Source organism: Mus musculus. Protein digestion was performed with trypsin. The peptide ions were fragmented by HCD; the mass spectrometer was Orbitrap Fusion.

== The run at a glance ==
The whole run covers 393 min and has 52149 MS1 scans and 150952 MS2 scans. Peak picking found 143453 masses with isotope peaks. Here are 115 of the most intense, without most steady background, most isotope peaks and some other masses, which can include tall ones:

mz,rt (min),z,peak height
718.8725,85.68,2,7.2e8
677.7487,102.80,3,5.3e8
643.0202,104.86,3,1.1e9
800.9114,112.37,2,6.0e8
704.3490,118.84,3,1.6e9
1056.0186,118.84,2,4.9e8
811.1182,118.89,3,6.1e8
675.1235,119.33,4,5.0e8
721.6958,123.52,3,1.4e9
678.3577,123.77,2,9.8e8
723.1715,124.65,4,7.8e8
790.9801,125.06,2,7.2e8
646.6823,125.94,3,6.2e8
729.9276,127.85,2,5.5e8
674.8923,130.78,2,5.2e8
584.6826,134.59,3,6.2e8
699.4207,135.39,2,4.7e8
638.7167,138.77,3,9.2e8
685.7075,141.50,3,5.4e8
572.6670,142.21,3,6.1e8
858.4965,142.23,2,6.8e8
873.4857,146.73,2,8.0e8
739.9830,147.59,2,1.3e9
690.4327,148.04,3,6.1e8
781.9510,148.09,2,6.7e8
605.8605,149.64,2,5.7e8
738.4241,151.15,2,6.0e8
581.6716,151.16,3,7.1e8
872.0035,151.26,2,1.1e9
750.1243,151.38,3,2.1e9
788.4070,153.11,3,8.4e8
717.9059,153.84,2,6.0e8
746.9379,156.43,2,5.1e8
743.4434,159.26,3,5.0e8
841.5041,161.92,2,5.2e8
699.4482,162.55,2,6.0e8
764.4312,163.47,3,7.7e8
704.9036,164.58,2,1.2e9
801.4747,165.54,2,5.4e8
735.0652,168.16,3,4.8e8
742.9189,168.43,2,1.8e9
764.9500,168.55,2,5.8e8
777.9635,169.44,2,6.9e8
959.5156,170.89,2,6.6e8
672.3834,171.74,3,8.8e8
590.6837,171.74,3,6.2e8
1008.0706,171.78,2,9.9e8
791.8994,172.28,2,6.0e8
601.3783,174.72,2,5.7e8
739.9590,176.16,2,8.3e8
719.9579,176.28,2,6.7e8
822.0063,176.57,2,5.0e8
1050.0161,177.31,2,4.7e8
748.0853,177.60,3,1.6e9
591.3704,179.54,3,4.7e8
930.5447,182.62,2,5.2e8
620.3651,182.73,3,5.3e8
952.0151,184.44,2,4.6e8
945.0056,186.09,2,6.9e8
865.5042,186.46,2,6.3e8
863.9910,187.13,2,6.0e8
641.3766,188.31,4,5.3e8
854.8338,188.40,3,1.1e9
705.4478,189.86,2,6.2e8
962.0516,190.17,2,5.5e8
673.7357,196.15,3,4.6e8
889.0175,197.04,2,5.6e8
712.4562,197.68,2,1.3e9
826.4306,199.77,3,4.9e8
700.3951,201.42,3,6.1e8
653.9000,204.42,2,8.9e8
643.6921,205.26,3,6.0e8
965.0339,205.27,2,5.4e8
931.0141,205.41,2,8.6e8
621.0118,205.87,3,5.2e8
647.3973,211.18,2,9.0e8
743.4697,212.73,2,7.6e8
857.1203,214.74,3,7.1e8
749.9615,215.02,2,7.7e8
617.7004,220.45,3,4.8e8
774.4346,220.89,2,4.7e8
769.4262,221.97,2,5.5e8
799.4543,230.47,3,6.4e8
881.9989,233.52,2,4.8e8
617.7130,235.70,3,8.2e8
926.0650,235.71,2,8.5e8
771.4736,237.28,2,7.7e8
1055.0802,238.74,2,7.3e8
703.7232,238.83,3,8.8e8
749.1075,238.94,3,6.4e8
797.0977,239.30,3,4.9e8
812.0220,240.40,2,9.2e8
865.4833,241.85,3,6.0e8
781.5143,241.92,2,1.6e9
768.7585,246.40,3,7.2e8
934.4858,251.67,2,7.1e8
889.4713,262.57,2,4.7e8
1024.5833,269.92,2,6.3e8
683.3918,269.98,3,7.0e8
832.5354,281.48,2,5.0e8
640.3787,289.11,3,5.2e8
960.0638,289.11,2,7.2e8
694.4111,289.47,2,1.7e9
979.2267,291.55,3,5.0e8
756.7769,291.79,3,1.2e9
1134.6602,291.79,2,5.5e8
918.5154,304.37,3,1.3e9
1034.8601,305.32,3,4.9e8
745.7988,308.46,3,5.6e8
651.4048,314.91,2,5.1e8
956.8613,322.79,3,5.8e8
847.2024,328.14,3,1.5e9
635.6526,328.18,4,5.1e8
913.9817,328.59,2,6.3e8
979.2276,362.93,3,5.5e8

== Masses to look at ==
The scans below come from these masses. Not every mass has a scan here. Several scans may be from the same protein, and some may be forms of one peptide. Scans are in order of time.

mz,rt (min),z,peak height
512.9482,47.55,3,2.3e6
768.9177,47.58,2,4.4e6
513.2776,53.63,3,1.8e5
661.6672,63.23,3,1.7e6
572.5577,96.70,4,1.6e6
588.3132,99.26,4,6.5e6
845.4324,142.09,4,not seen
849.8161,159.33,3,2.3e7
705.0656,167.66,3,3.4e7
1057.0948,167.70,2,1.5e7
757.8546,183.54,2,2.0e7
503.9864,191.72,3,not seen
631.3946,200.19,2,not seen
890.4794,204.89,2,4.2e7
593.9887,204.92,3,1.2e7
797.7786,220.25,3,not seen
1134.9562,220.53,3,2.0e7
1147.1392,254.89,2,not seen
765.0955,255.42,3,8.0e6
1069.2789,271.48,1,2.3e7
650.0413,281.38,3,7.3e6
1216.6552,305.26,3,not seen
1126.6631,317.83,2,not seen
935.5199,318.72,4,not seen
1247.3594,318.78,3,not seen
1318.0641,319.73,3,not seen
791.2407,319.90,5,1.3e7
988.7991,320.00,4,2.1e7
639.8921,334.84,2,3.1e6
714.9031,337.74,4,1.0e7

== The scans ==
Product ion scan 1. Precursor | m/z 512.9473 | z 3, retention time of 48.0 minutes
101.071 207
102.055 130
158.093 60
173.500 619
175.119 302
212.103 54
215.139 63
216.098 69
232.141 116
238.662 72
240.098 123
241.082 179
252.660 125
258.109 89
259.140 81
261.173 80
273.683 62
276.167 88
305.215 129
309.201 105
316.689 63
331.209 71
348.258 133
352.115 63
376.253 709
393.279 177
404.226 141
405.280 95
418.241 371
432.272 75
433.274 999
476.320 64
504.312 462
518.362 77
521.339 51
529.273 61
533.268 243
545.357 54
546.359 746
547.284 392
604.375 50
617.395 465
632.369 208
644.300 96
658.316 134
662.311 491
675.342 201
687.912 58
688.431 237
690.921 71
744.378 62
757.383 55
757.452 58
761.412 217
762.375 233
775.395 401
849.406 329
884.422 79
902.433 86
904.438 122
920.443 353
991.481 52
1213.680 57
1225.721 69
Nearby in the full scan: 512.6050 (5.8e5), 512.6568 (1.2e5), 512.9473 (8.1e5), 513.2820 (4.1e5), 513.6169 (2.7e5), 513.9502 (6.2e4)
Annotation: y1 175.119, y2 232.141, y3 331.209, y4 418.241, y5 547.284, y6 675.342, y7 762.375, y8 849.406, y9 920.443, y10 991.481, b1 433.274, b2 546.359, b3 617.395, b4 688.431, y1-NH3 158.093, y5-H2O 529.273, y6-NH3 658.316, y9-H2O 902.433, b5-H2O 757.452, a1 405.280, a2 518.362, internal-SQ 216.098, internal-QE-H2O 240.098, internal-QE 258.109, immonium Q 101.071, immonium E 102.055, tag ion 305.215
Peptide: [TMTpro]-QIAASSQESVGR, probability 99%
Source protein: Delta-1-pyrroline-5-carboxylate synthase (Aldh18a1, Q9Z110)
Probable second peptide in the scan: [TMTpro]-AQQELEEQTR (3+), giving y2 276.167, y3 404.226, b2 504.312, y4 533.268, b3 632.369, y5 662.311, b4 761.412, y6 775.395, y7 904.438

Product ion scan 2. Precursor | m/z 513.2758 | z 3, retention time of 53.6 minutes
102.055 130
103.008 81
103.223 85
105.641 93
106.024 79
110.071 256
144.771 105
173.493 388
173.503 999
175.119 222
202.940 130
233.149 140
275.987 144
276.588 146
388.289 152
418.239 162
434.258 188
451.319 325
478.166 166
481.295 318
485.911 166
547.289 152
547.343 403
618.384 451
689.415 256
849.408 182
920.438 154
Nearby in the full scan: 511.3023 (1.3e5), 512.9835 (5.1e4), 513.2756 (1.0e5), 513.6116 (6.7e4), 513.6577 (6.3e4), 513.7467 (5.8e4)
Compared with scan 1, this peptide measures about 0.99 Da heavier. Shared peaks include scan 1's y1, y4, y5, y8 and y9. Shifted by that mass: scan 1's b1 to 434.258, b2 to 547.343, b3 to 618.384, b4 to 689.415.
Annotation: y1 175.119, y4 418.239, y5 547.289, y8 849.408, y9 920.438, b1 434.258, b2 547.343, b3 618.384, b4 689.415, immonium E 102.055
Peptide: [TMTpro]-Q[Deamidated]IAASSQESVGR, probability 99%
Source protein: Delta-1-pyrroline-5-carboxylate synthase (Aldh18a1, Q9Z110)

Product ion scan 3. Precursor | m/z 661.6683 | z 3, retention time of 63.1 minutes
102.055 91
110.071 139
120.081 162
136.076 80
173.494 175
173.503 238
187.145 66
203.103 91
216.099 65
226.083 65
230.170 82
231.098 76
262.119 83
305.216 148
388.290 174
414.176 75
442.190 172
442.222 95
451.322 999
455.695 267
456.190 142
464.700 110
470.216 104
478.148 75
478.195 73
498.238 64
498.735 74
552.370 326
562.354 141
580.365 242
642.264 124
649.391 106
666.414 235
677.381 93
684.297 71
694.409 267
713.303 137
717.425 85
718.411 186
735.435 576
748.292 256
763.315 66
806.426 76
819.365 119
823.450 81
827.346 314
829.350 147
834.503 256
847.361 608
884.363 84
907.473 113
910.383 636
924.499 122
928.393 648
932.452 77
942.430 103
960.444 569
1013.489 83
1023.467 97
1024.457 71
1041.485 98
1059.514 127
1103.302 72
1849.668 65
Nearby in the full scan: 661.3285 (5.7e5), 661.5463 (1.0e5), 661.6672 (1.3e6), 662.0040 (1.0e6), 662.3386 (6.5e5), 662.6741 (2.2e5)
Annotation: y1 451.322, y2 580.365, y3 694.409, y4 823.450, y5 924.499, b7 748.292, b8 847.361, b9 960.444, b10 1059.514, y2-H2O 562.354, y3-NH3 677.381, y4-NH3 806.426, y5-NH3 907.473, b8-H2O 829.350, b9-H2O 942.430, a8 819.365, a9 932.452, immonium E 102.055, immonium H 110.071, immonium Y 136.076, tag ion 305.216
Peptide: YGSSHTDVIVTENEK[TMTpro], probability 99%
Source protein: Delta-1-pyrroline-5-carboxylate synthase (Aldh18a1, Q9Z110)

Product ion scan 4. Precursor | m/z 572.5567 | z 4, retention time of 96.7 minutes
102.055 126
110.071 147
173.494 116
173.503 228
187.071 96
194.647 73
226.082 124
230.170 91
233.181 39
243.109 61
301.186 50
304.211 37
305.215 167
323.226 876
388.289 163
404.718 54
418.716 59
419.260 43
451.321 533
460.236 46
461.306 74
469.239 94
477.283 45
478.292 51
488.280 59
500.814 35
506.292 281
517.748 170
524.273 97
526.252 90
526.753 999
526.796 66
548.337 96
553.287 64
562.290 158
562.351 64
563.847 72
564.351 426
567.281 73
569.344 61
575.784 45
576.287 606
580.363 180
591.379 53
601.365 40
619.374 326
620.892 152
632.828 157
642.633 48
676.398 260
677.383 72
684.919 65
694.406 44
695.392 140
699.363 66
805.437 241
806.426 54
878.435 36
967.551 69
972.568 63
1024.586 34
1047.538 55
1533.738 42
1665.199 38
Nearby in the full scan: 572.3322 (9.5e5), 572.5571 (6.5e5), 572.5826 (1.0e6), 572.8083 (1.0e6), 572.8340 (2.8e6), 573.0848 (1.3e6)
Relative to scan 3, this peptide measures about 304.21 Da heavier. Recurring here: that scan's y1, y2 and y3.
Annotation: y1 451.321, y2 580.363, y3 694.406, b4 699.363, b5++ 418.716, b6++ 469.239, b7++ 526.753, b8++ 576.287, b9++ 632.828, y2-H2O 562.351, y3-H2O 676.398, y3-NH3 677.383, y4-H2O 805.437, y4-NH3 806.426, b6-H2O++ 460.236, b7-H2O++ 517.748, b8-H2O++ 567.281, immonium E 102.055, immonium H 110.071, tag ion 305.215
Peptide: [TMTpro]-YGSSHTDVIVTENEK[TMTpro], probability 99%
Source protein: Delta-1-pyrroline-5-carboxylate synthase (Aldh18a1, Q9Z110)
Probable second peptide in the scan: [TMTpro]-GGSLGENQIK[TMTpro]DEK[TMTpro] (4+), giving b2 419.260, b3 506.292, b4 619.374, y3 695.392, b8 1047.538

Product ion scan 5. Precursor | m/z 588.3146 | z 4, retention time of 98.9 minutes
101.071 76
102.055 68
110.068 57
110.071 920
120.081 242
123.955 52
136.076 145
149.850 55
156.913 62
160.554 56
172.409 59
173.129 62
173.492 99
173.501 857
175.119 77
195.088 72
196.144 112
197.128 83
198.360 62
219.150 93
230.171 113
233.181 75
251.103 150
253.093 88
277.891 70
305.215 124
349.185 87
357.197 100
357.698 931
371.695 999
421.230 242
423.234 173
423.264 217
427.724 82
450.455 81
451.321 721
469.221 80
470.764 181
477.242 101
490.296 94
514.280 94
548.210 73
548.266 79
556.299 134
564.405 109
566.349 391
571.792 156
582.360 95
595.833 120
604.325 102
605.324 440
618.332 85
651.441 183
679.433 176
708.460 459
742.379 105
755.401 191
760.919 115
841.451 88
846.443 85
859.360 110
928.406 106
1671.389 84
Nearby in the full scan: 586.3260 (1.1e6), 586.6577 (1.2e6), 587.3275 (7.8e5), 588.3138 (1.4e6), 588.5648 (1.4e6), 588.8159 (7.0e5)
Annotation: y1 451.321, y2 564.405, y3 651.441, y4 708.460, y5++ 423.264, y11++ 755.401, b2 490.296, b3 605.324, b4 742.379, b4++ 371.695, b5 841.451, b5++ 421.230, b6++ 470.764, b7++ 514.280, b8++ 571.792, b12+++ 548.266, y8-H2O++ 595.833, internal-HG 195.088, internal-DH 253.093, internal-HVVS 423.234, immonium Q 101.071, immonium E 102.055, immonium H 110.071, immonium F 120.081, tag ion 305.215
Peptide: [TMTpro]-GQDHVVSDFSEHGSLK[TMTpro], probability 99%
Source protein: Delta-1-pyrroline-5-carboxylate synthase (Aldh18a1, Q9Z110)

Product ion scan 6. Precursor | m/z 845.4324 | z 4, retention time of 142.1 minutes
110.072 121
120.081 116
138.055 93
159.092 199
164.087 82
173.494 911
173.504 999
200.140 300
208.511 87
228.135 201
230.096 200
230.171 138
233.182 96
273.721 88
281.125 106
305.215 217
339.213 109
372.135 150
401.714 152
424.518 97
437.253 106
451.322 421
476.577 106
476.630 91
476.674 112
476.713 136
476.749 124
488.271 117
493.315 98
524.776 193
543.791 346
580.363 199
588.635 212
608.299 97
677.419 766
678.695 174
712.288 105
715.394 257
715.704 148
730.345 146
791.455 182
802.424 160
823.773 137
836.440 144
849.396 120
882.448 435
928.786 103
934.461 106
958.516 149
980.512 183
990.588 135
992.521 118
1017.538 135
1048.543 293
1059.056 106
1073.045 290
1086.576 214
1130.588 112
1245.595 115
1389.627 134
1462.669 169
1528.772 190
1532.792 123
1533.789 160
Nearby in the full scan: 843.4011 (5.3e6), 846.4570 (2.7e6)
Annotation: y1 451.322, y2 580.363, y3 677.419, y3++ 339.213, y4 791.455, y6 1048.543, y6++ 524.776, y23+++ 934.461, b3 715.394, b4 802.424, b4++ 401.714, b6 958.516, b7 1086.576, b7++ 543.791, b14++ 882.448, b14+++ 588.635, b16++ 980.512, b18++ 1073.045, b18+++ 715.704, a1 437.253, internal-PC[Carbamidomethyl]N 372.135, immonium H 110.072, immonium W 159.092, tag ion 305.215
Peptide: [TMTpro]-C[Carbamidomethyl]LHSVGQPLTGHGDPVGQWPC[Carbamidomethyl]NPEK[TMTpro], probability 99%
Source protein: Phosphoenolpyruvate carboxykinase [GTP], mitochondrial (Pck2, Q8BH04)

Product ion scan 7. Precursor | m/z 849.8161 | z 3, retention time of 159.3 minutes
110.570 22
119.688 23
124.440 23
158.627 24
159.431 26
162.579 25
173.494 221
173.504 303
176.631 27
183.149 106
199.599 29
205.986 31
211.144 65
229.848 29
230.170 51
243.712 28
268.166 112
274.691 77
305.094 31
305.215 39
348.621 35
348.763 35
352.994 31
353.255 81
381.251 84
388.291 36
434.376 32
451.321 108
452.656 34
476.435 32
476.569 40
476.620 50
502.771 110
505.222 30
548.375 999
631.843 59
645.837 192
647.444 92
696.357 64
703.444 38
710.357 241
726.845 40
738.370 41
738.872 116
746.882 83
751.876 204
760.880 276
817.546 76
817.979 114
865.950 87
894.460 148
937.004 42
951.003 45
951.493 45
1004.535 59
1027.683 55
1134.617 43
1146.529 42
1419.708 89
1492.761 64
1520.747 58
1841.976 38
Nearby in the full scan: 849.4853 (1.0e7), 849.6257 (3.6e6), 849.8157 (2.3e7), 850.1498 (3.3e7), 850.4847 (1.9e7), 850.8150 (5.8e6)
Annotation: y1 451.321, y2 548.375, y2++ 274.691, y3 647.444, y5 817.546, y7 1027.683, b3 703.444, b6 1004.535, b6++ 502.771, b9++ 645.837, b10 1419.708, b10++ 710.357, b11 1520.747, b11++ 760.880, b13++ 865.950, b14++ 894.460, b15++ 951.003, b11-H2O++ 751.876, a11 1492.761, internal-PI-CO 183.149, internal-PI 211.144, internal-PIG 268.166, internal-PIGL 381.251, tag ion 305.215
Peptide: [TMTpro]-RLEGEDSAQETPIGLVPK[TMTpro], probability 99%
Source protein: Phosphoenolpyruvate carboxykinase [GTP], mitochondrial (Pck2, Q8BH04)

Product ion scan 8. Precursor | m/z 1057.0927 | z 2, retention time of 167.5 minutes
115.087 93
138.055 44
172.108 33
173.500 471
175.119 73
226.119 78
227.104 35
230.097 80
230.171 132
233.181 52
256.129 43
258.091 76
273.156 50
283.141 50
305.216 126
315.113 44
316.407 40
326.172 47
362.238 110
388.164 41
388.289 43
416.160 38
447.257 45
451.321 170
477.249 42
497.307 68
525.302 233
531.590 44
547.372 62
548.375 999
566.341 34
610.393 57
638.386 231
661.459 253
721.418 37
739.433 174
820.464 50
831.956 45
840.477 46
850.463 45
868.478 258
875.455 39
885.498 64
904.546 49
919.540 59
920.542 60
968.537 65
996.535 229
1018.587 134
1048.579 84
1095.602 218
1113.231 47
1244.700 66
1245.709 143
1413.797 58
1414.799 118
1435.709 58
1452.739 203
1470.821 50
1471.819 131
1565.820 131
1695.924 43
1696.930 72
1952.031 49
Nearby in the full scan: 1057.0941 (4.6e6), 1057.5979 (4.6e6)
Annotation: y1 451.321, y2 548.375, y3 661.459, y5 904.546, y6 1018.587, y8 1245.709, b1 362.238, b2 525.302, b3 638.386, b4 739.433, b5 868.478, b6 996.535, b7 1095.602, b10 1452.739, b11 1565.820, b4-H2O 721.418, b5-H2O 850.463, b10-NH3 1435.709, a2 497.307, a3 610.393, a5 840.477, a6 968.537, prec-NH3++ 1048.579, internal-DLP 326.172, tag ion 305.216
Peptide: [TMTpro]-GYLTEQVNQDLPK[TMTpro], probability 99%
Source protein: Phosphoenolpyruvate carboxykinase [GTP], mitochondrial (Pck2, Q8BH04)

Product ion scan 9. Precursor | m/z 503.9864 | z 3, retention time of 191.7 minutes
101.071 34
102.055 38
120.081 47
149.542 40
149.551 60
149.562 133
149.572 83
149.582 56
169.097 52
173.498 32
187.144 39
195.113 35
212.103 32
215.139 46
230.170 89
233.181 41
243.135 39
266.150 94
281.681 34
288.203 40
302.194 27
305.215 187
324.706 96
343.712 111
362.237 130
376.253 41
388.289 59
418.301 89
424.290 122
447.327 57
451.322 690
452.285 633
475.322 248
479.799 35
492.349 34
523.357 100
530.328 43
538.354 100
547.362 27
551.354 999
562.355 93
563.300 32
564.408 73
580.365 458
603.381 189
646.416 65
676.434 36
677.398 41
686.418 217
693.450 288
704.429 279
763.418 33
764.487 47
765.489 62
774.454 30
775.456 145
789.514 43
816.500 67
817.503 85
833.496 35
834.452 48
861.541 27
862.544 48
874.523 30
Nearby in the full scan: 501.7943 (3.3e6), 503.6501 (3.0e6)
Annotation: y1 451.322, y2 580.365, y3 693.450, b1 362.237, b2 475.322, b3 603.381, b4 704.429, y2-H2O 562.355, y2-H2O++ 281.681, y4-NH3 789.514, b4-H2O 686.418, a2 447.327, a4 676.434, immonium Q 101.071, immonium E 102.055, tag ion 305.215
Peptide: [TMTpro]-GIQTLLEK[TMTpro], probability 99%
Source protein: Pumilio homolog 3 (Pum3, Q8BKS9)

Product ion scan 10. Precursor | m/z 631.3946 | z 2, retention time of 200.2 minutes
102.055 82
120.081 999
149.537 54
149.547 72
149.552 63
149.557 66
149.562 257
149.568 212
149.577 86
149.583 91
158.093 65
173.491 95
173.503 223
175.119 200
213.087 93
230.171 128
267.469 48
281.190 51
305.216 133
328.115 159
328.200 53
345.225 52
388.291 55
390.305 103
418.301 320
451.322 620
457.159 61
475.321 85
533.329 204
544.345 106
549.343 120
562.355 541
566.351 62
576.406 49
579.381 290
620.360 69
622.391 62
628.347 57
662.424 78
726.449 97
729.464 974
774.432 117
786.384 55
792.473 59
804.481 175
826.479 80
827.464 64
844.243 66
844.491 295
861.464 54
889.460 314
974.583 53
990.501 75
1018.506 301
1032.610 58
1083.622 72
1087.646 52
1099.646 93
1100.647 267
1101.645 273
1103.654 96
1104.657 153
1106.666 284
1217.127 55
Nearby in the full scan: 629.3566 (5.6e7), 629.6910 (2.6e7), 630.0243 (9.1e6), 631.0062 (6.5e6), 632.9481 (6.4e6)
Annotation: y1 175.119, y3 345.225, y7 729.464, y8 844.491, b1 418.301, b2 533.329, b3 620.360, b5 804.481, b7 974.583, y1-NH3 158.093, y3-NH3 328.200, y8-H2O 826.479, y8-NH3 827.464, a1 390.305, prec-H2O++ 622.391, tag ion 305.216
Peptide: [TMTpro]-LN[Deamidated]SLAIGLR, probability 99%
Source protein: Delta-1-pyrroline-5-carboxylate synthase (Aldh18a1, Q9Z110)

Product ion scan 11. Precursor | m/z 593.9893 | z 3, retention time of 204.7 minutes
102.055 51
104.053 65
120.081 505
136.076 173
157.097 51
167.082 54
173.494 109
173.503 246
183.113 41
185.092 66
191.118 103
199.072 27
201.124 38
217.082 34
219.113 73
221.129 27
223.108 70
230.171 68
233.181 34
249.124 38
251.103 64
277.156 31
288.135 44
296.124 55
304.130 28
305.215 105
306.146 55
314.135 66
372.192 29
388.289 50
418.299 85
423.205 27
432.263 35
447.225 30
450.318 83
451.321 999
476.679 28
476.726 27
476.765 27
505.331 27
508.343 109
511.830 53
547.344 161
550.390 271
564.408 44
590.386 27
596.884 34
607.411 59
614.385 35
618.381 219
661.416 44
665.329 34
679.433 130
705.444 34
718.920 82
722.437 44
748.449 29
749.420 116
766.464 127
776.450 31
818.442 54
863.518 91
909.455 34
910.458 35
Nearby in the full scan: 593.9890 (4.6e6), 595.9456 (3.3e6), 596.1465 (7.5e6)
Annotation: y1 451.321, y2 550.390, y3 679.433, y4 766.464, y5 863.518, y5++ 432.263, b2 219.113, b3 306.146, y3-H2O 661.416, y4-H2O 748.449, b3-H2O 288.135, b6-H2O 665.329, a2 191.118, internal-SP-CO 157.097, internal-SP-H2O 167.082, internal-SP 185.092, internal-SE-H2O 199.072, internal-SE 217.082, internal-TF-CO 221.129, internal-SY-CO 223.108, internal-TF 249.124, internal-SY 251.103, internal-YL 277.156, internal-PSE-H2O 296.124, internal-PSE 314.135, immonium E 102.055, immonium F 120.081, immonium Y 136.076, tag ion 305.215
Peptide: FASYLTFSPSEVK[TMTpro], probability 99%
Source protein: Delta-1-pyrroline-5-carboxylate synthase (Aldh18a1, Q9Z110)

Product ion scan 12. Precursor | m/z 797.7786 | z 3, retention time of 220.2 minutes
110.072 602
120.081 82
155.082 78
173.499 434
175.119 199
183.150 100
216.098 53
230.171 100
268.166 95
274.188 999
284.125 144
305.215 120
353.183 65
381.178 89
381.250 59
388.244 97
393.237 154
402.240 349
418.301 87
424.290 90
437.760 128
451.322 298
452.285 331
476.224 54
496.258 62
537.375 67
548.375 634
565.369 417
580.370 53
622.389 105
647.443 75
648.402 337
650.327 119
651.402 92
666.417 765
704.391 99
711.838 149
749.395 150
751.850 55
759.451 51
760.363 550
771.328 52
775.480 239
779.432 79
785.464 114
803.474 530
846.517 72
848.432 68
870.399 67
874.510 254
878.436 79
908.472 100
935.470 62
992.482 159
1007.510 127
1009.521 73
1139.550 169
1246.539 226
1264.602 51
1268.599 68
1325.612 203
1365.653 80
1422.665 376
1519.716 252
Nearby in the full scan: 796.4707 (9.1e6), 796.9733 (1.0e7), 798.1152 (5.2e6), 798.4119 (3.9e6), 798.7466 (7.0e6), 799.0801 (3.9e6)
Against scan 7, the neutral mass is about 156.11 Da lighter. Shared peaks include scan 7's y1, y2 and y3. Moved by the same mass: that scan's b6 to 848.432 (b5 here).
Annotation: y1 451.322, y2 548.375, y3 647.443, b1 418.301, b5 848.432, b6 935.470, tag ion 305.215
Peptide: [TMTpro]-LEGEDSAQETPIGLVPK[TMTpro], probability 90%
Source protein: Phosphoenolpyruvate carboxykinase [GTP], mitochondrial (Pck2, Q8BH04)
Probable second peptide in the scan: [TMTpro]-LTEMETMQSQLM[Oxidation]AEK[TMTpro] (3+), giving y3 651.402, b4 779.432, b5 908.472, b6 1009.521

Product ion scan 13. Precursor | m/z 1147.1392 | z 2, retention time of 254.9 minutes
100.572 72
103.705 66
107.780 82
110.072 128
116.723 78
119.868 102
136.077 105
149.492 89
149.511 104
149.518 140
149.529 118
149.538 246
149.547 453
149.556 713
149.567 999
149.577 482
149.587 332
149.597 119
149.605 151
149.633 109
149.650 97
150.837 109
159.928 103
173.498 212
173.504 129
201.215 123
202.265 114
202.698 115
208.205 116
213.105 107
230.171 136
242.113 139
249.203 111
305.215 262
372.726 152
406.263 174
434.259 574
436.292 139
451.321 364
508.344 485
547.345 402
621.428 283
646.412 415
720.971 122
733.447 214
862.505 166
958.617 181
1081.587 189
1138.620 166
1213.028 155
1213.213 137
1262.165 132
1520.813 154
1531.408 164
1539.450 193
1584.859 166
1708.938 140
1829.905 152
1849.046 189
Annotation: y1 451.321, y2 508.344, y3 621.428, b1 434.259, b2 547.345, b3 646.412, b4 733.447, b8 1081.587, b5-H2O 862.505, a1 406.263, prec-NH3++ 1138.620, immonium Y 136.077, tag ion 305.215
Peptide: [TMTpro]-EIVSFGSGYGGNSLLGK[TMTpro], probability 99%
Source protein: Phosphoenolpyruvate carboxykinase [GTP], mitochondrial (Pck2, Q8BH04)

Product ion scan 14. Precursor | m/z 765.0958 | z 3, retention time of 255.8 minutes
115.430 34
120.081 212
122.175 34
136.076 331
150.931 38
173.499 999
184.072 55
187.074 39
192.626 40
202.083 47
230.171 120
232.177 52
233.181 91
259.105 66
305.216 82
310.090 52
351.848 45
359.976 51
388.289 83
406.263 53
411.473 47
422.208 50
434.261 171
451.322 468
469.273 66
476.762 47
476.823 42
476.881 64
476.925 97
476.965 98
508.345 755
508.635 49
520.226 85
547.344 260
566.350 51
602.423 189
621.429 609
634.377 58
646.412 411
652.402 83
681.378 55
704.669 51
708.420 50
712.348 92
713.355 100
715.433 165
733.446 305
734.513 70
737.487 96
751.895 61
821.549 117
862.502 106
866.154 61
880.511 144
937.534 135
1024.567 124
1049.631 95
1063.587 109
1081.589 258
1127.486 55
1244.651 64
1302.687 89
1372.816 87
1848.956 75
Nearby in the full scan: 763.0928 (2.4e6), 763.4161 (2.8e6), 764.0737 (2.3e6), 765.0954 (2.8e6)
Same neutral mass as scan 13, at another charge. The peaks in common include that scan's b1, b2, b3, b4, b8, y1, y2 and y3.
Annotation: y1 451.322, y2 508.345, y3 621.429, y4 734.513, y5 821.549, y8 1049.631, b1 434.261, b2 547.344, b3 646.412, b4 733.446, b5 880.511, b6 937.534, b7 1024.567, b8 1081.589, b9 1244.651, b4-H2O 715.433, b5-H2O 862.502, b8-H2O 1063.587, a1 406.263, internal-NS-H2O 184.072, internal-NS 202.083, internal-GNS 259.105, immonium F 120.081, immonium Y 136.076, tag ion 305.216
Peptide: [TMTpro]-EIVSFGSGYGGNSLLGK[TMTpro], probability 99%
Source protein: Phosphoenolpyruvate carboxykinase [GTP], mitochondrial (Pck2, Q8BH04)

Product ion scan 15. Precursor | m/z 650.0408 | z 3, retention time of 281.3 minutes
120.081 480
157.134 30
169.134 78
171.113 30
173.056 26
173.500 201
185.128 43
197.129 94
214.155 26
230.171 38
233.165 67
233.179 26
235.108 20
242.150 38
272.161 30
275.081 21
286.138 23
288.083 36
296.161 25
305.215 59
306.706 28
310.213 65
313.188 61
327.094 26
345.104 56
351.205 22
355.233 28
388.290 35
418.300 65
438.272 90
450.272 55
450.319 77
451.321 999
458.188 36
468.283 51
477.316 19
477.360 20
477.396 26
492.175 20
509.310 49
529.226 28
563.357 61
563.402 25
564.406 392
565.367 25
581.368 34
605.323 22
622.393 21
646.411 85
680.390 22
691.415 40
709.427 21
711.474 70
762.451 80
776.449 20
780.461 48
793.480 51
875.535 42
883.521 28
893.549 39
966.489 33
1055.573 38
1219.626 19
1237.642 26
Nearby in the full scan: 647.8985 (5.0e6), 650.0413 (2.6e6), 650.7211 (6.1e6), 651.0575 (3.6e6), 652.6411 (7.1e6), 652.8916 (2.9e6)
Annotation: y1 451.321, y2 564.406, y3 711.474, y5 883.521, y7 1055.573, b2 171.113, b3 272.161, b5 468.283, b6 581.368, b7 709.427, b8 780.461, b9 893.549, b13 1237.642, b4-H2O 351.205, b5-H2O 450.272, b6-H2O 563.357, b7-H2O 691.415, b8-H2O 762.451, b9-H2O 875.535, b13-H2O 1219.626, internal-AL-CO 157.134, internal-PV-CO 169.134, internal-GD 173.056, internal-AL 185.128, internal-PV 197.129, internal-LQ-CO 214.155, internal-LQ 242.150, internal-LGD 286.138, internal-DGD 288.083, internal-PVL 310.213, internal-LQA 313.188, internal-GDGD 345.104, internal-PVLQ 438.272, internal-PVLQA 509.310, internal-PVLQAL 622.393, immonium F 120.081, tag ion 305.215
Peptide: LGTPVLQALGDGDFIK[TMTpro], probability 99%
Source protein: Phosphoenolpyruvate carboxykinase [GTP], mitochondrial (Pck2, Q8BH04)

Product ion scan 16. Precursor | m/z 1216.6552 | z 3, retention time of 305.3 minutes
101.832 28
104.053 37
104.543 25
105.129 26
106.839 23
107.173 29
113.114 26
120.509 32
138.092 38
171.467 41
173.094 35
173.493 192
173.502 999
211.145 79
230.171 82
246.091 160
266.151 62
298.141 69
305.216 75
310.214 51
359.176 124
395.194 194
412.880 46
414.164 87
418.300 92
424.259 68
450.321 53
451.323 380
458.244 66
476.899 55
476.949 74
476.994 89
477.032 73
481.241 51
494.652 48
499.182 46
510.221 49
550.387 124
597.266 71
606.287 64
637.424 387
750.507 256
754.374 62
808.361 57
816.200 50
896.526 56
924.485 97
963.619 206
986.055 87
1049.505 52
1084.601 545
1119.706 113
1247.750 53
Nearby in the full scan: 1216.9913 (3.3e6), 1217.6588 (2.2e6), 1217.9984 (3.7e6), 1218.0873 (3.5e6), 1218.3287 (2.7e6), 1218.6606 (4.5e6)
Annotation: y1 451.323, y2 550.387, y3 637.424, y4 750.507, y6 963.619, y8 1119.706, y18++ 1084.601, b2 246.091, b3 359.176, b4 458.244, y3-H2O++ 310.214, internal-PI 211.145, internal-PPA 266.151, internal-PAE 298.141, internal-PPAE 395.194, internal-PNSD 414.164, internal-NIVP 424.259, internal-PPAEPN 606.287, immonium M 104.053, tag ion 305.216
Peptide: MNIVPIVNTNDAVVPPAEPNSDLQGVNVISVK[TMTpro], probability 90%
Source protein: Delta-1-pyrroline-5-carboxylate synthase (Aldh18a1, Q9Z110)

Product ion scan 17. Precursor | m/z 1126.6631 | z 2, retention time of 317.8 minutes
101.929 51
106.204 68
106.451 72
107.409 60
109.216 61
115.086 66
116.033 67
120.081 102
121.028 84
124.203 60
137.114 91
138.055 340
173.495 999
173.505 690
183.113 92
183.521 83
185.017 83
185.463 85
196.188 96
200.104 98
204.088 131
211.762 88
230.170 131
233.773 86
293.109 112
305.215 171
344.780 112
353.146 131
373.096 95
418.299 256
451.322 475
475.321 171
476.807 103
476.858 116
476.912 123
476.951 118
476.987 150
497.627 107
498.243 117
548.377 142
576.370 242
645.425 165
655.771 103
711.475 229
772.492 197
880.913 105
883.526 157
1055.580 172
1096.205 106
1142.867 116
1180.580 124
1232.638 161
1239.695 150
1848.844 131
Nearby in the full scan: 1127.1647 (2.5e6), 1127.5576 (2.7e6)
Against scan 15, the neutral mass is about 304.21 Da heavier. Shared peaks include scan 15's y1, y3, y5 and y7. Shifted by that mass: scan 15's b2 to 475.321, b3 to 576.370, b5 to 772.492.
Annotation: y1 451.322, y3 711.475, y5 883.526, y7 1055.580, y9 1239.695, b1 418.299, b2 475.321, b3 576.370, b5 772.492, a3 548.377, immonium F 120.081, tag ion 305.215
Peptide: [TMTpro]-LGTPVLQALGDGDFIK[TMTpro], probability 99%
Source protein: Phosphoenolpyruvate carboxykinase [GTP], mitochondrial (Pck2, Q8BH04)

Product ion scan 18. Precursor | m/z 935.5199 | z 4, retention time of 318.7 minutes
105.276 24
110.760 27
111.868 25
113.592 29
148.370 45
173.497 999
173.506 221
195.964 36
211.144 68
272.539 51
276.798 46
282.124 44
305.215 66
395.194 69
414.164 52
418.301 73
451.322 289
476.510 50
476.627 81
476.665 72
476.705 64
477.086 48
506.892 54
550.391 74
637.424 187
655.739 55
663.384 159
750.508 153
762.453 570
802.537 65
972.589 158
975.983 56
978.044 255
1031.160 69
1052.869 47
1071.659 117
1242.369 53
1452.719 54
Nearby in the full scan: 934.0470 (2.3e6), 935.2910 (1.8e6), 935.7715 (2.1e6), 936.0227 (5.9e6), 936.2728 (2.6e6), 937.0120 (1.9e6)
Annotation: y1 451.322, y2 550.391, y3 637.424, y4 750.508, y16++ 978.044, b3 663.384, b4 762.453, b6 972.589, b7 1071.659, internal-PI 211.144, internal-PPAE 395.194, internal-PNSD 414.164, tag ion 305.215
Peptide: [TMTpro]-MNIVPIVNTNDAVVPPAEPNSDLQGVISVK[TMTpro], probability 90%
Source protein: a variant or close relative of Delta-1-pyrroline-5-carboxylate synthase (Aldh18a1, Q9Z110)

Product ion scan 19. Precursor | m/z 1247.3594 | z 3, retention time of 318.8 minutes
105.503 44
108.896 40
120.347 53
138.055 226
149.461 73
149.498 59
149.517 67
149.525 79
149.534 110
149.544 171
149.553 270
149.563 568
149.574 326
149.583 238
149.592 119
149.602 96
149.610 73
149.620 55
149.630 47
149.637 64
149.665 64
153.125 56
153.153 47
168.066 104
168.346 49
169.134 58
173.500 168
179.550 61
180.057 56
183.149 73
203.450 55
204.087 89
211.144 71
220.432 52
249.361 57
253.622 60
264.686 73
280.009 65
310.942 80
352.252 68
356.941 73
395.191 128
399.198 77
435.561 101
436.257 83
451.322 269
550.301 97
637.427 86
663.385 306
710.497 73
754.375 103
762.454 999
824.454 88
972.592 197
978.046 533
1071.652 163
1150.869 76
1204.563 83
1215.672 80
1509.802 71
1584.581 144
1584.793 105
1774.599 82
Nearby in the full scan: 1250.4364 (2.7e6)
Annotation: y1 451.322, y3 637.427, y16++ 978.046, b1 436.257, b2 550.301, b3 663.385, b4 762.454, b6 972.592, b7 1071.652, internal-PPAE 395.191
Peptide: [TMTpro]-MNIVPIVNTNDAVVPPAEPNSDLQGVISVK[TMTpro] picked at isotope +1, probability 75% / [TMTpro]-MNIVPIVNTN[Deamidated]DAVVPPAEPNSDLQGVISVK[TMTpro], probability 10% / [TMTpro]-MNIVPIVN[Deamidated]TNDAVVPPAEPNSDLQGVISVK[TMTpro], probability 5%
The 1 Da shift has two readings: isotope or deamidation.
Source protein: a variant or close relative of Delta-1-pyrroline-5-carboxylate synthase (Aldh18a1, Q9Z110)

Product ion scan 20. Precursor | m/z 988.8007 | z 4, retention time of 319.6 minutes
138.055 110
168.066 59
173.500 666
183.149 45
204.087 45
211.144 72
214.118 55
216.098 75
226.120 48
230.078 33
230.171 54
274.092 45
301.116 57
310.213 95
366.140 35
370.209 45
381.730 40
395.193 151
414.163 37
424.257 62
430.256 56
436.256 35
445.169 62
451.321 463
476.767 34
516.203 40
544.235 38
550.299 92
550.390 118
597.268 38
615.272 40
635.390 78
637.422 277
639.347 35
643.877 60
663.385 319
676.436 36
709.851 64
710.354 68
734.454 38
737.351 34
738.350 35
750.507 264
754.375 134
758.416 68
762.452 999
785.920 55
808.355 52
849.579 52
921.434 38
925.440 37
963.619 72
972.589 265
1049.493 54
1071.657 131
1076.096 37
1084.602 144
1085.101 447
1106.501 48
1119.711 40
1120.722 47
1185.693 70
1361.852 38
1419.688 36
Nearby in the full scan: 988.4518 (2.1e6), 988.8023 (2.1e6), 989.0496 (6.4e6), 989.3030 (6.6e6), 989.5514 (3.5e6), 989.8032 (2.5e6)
Relative to scan 16, this peptide measures about 304.23 Da heavier. Shared peaks include that scan's y1, y2, y3, y4, y6, y8 and y18++.
Annotation: y1 451.321, y2 550.390, y3 637.422, y4 750.507, y5 849.579, y6 963.619, y8 1119.711, y18++ 1084.602, b1 436.256, b2 550.299, b3 663.385, b4 762.452, b6 972.589, b7 1071.657, b8 1185.693, y3-H2O++ 310.213, y18-NH3++ 1076.096, a3 635.390, a4 734.454, internal-PI-CO 183.149, internal-PI 211.144, internal-VN 214.118, internal-NT 216.098, internal-ND 230.078, internal-NDA 301.116, internal-GVNV 370.209, internal-PPAE 395.193, internal-PNSD 414.163, internal-NIVP 424.257, internal-NTND 445.169, internal-PIVNTN 639.347, y8 isotope 1120.722
Peptide: [TMTpro]-MNIVPIVNTNDAVVPPAEPNSDLQGVNVISVK[TMTpro], probability 90%
Source protein: Delta-1-pyrroline-5-carboxylate synthase (Aldh18a1, Q9Z110)

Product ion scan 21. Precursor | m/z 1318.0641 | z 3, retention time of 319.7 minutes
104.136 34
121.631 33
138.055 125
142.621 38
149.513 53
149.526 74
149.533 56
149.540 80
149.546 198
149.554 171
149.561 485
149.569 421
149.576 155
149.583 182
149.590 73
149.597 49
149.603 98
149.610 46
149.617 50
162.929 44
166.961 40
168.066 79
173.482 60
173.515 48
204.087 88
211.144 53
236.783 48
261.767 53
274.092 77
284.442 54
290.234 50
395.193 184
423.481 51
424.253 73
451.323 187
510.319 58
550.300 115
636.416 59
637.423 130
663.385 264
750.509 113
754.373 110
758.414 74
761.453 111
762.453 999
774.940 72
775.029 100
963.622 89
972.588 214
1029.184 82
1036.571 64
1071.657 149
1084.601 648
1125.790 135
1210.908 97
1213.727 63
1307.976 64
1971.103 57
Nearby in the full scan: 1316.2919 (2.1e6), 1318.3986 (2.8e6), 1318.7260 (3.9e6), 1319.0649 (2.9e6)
The same neutral mass as scan 20, at another charge and at about the same time. Recurring here: scan 20's b4, b6, b7, y1, y3, y4, y6 and y18++.
Annotation: y1 451.323, y3 637.423, y4 750.509, y6 963.622, y18++ 1084.601, b2 550.300, b3 663.385, b4 762.453, b6 972.588, b7 1071.657, internal-PPAE 395.193
Peptide: [TMTpro]-MNIVPIVNTNDAVVPPAEPNSDLQGVNVISVK[TMTpro], probability 90%
Source protein: Delta-1-pyrroline-5-carboxylate synthase (Aldh18a1, Q9Z110)

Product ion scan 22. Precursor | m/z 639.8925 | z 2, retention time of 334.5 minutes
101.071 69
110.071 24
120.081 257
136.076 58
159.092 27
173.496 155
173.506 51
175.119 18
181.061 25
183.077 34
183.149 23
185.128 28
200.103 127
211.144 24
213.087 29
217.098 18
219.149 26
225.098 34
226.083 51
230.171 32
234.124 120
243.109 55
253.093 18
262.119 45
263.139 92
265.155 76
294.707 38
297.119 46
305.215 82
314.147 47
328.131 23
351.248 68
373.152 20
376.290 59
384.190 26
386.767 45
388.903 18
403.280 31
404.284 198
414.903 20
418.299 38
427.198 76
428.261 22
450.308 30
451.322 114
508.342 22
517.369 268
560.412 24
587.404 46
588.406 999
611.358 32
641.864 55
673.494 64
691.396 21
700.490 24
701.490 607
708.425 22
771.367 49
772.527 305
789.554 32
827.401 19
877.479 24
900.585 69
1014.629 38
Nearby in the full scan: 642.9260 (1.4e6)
Annotation: y2 265.155, b1 404.284, b2 517.369, b3 588.406, b4 701.490, b5 772.527, b6 900.585, b7 1014.629, a1 376.290, a3 560.412, a4 673.494, internal-LA 185.128, internal-AQ 200.103, internal-NF-CO 234.124, internal-QN 243.109, internal-NF 262.119, internal-AQN 314.147, immonium Q 101.071, immonium F 120.081, tag ion 305.215
Peptide: [TMTpro]-VLAIAQNFV, probability 99%
Source protein: Large ribosomal subunit protein uL14m (Mrpl14, Q9D1I6)

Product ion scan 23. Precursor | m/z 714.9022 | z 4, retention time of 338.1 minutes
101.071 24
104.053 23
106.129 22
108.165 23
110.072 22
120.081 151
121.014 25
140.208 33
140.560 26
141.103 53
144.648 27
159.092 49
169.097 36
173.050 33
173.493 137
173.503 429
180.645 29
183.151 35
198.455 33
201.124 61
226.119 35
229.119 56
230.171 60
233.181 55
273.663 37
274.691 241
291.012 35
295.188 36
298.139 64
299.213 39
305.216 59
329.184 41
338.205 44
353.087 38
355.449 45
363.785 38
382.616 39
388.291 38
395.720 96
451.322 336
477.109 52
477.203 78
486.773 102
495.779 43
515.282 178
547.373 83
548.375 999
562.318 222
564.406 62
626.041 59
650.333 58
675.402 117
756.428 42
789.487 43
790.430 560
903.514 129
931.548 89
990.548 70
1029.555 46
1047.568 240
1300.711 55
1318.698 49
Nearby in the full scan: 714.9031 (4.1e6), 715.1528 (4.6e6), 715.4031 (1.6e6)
Annotation: y1 451.322, y2 548.375, y2++ 274.691, b3 562.318, b4 675.402, b5 790.430, b6 903.514, b7 990.548, b8 1047.568, b8-H2O 1029.555, b11-H2O 1300.711, internal-LS 201.124, internal-LD 229.119, internal-SQL 329.184, immonium Q 101.071, immonium F 120.081, tag ion 305.216
Peptide: [TMTpro]-EGALDLSGLSAVDTSQLFSIPK[TMTpro], probability 90%
Source protein: Phosphoenolpyruvate carboxykinase [GTP], mitochondrial (Pck2, Q8BH04)

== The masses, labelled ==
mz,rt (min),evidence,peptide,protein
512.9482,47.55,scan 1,[TMTpro]-QIAASSQESVGR,Aldh18a1
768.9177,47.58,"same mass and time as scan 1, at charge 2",[TMTpro]-QIAASSQESVGR,Aldh18a1
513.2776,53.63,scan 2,[TMTpro]-Q[Deamidated]IAASSQESVGR,Aldh18a1
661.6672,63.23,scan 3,YGSSHTDVIVTENEK[TMTpro],Aldh18a1
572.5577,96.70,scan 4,[TMTpro]-YGSSHTDVIVTENEK[TMTpro],Aldh18a1
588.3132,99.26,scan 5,[TMTpro]-GQDHVVSDFSEHGSLK[TMTpro],Aldh18a1
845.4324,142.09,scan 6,[TMTpro]-C[Carbamidomethyl]LHSVGQPLTGHGDPVGQWPC[Carbamidomethyl]NPEK[TMTpro],Pck2
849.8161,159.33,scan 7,[TMTpro]-RLEGEDSAQETPIGLVPK[TMTpro],Pck2
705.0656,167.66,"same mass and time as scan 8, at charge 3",[TMTpro]-GYLTEQVNQDLPK[TMTpro],Pck2
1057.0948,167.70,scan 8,[TMTpro]-GYLTEQVNQDLPK[TMTpro],Pck2
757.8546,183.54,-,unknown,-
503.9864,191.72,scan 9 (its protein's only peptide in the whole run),[TMTpro]-GIQTLLEK[TMTpro],Pum3 (rests on one peptide)
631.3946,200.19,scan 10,[TMTpro]-LN[Deamidated]SLAIGLR,Aldh18a1
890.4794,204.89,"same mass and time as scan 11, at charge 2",FASYLTFSPSEVK[TMTpro],Aldh18a1
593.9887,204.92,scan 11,FASYLTFSPSEVK[TMTpro],Aldh18a1
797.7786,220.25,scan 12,[TMTpro]-LEGEDSAQETPIGLVPK[TMTpro],Pck2
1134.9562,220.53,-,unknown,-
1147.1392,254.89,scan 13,[TMTpro]-EIVSFGSGYGGNSLLGK[TMTpro],Pck2
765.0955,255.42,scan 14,[TMTpro]-EIVSFGSGYGGNSLLGK[TMTpro],Pck2
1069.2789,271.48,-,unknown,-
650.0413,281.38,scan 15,LGTPVLQALGDGDFIK[TMTpro],Pck2
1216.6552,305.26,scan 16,MNIVPIVNTNDAVVPPAEPNSDLQGVNVISVK[TMTpro],Aldh18a1
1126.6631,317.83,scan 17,[TMTpro]-LGTPVLQALGDGDFIK[TMTpro],Pck2
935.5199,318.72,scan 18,[TMTpro]-MNIVPIVNTNDAVVPPAEPNSDLQGVISVK[TMTpro],a variant or close relative of Aldh18a1
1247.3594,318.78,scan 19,[TMTpro]-MNIVPIVNTNDAVVPPAEPNSDLQGVISVK[TMTpro] picked at isotope +1 (uncertain),a variant or close relative of Aldh18a1
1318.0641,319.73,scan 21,[TMTpro]-MNIVPIVNTNDAVVPPAEPNSDLQGVNVISVK[TMTpro],Aldh18a1
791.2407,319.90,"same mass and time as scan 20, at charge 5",[TMTpro]-MNIVPIVNTNDAVVPPAEPNSDLQGVNVISVK[TMTpro],Aldh18a1
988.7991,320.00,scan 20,[TMTpro]-MNIVPIVNTNDAVVPPAEPNSDLQGVNVISVK[TMTpro],Aldh18a1
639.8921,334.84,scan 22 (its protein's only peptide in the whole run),[TMTpro]-VLAIAQNFV,Mrpl14 (rests on one peptide)
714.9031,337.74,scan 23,[TMTpro]-EGALDLSGLSAVDTSQLFSIPK[TMTpro],Pck2

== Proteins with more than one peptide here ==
- Scans 1, 2, 3, 4, 5, 10, 11, 16, 18, 19, 20 and 21: 7 peptides of Delta-1-pyrroline-5-carboxylate synthase (Aldh18a1, Q9Z110) or of its close relatives.
- Scans 6, 7, 8, 12, 13, 14, 15, 17 and 23: 7 peptides of Phosphoenolpyruvate carboxykinase [GTP], mitochondrial (Pck2, Q8BH04). These scans cover residues 194-234, 245-261, 561-600 and 612-624 of its 640 residues.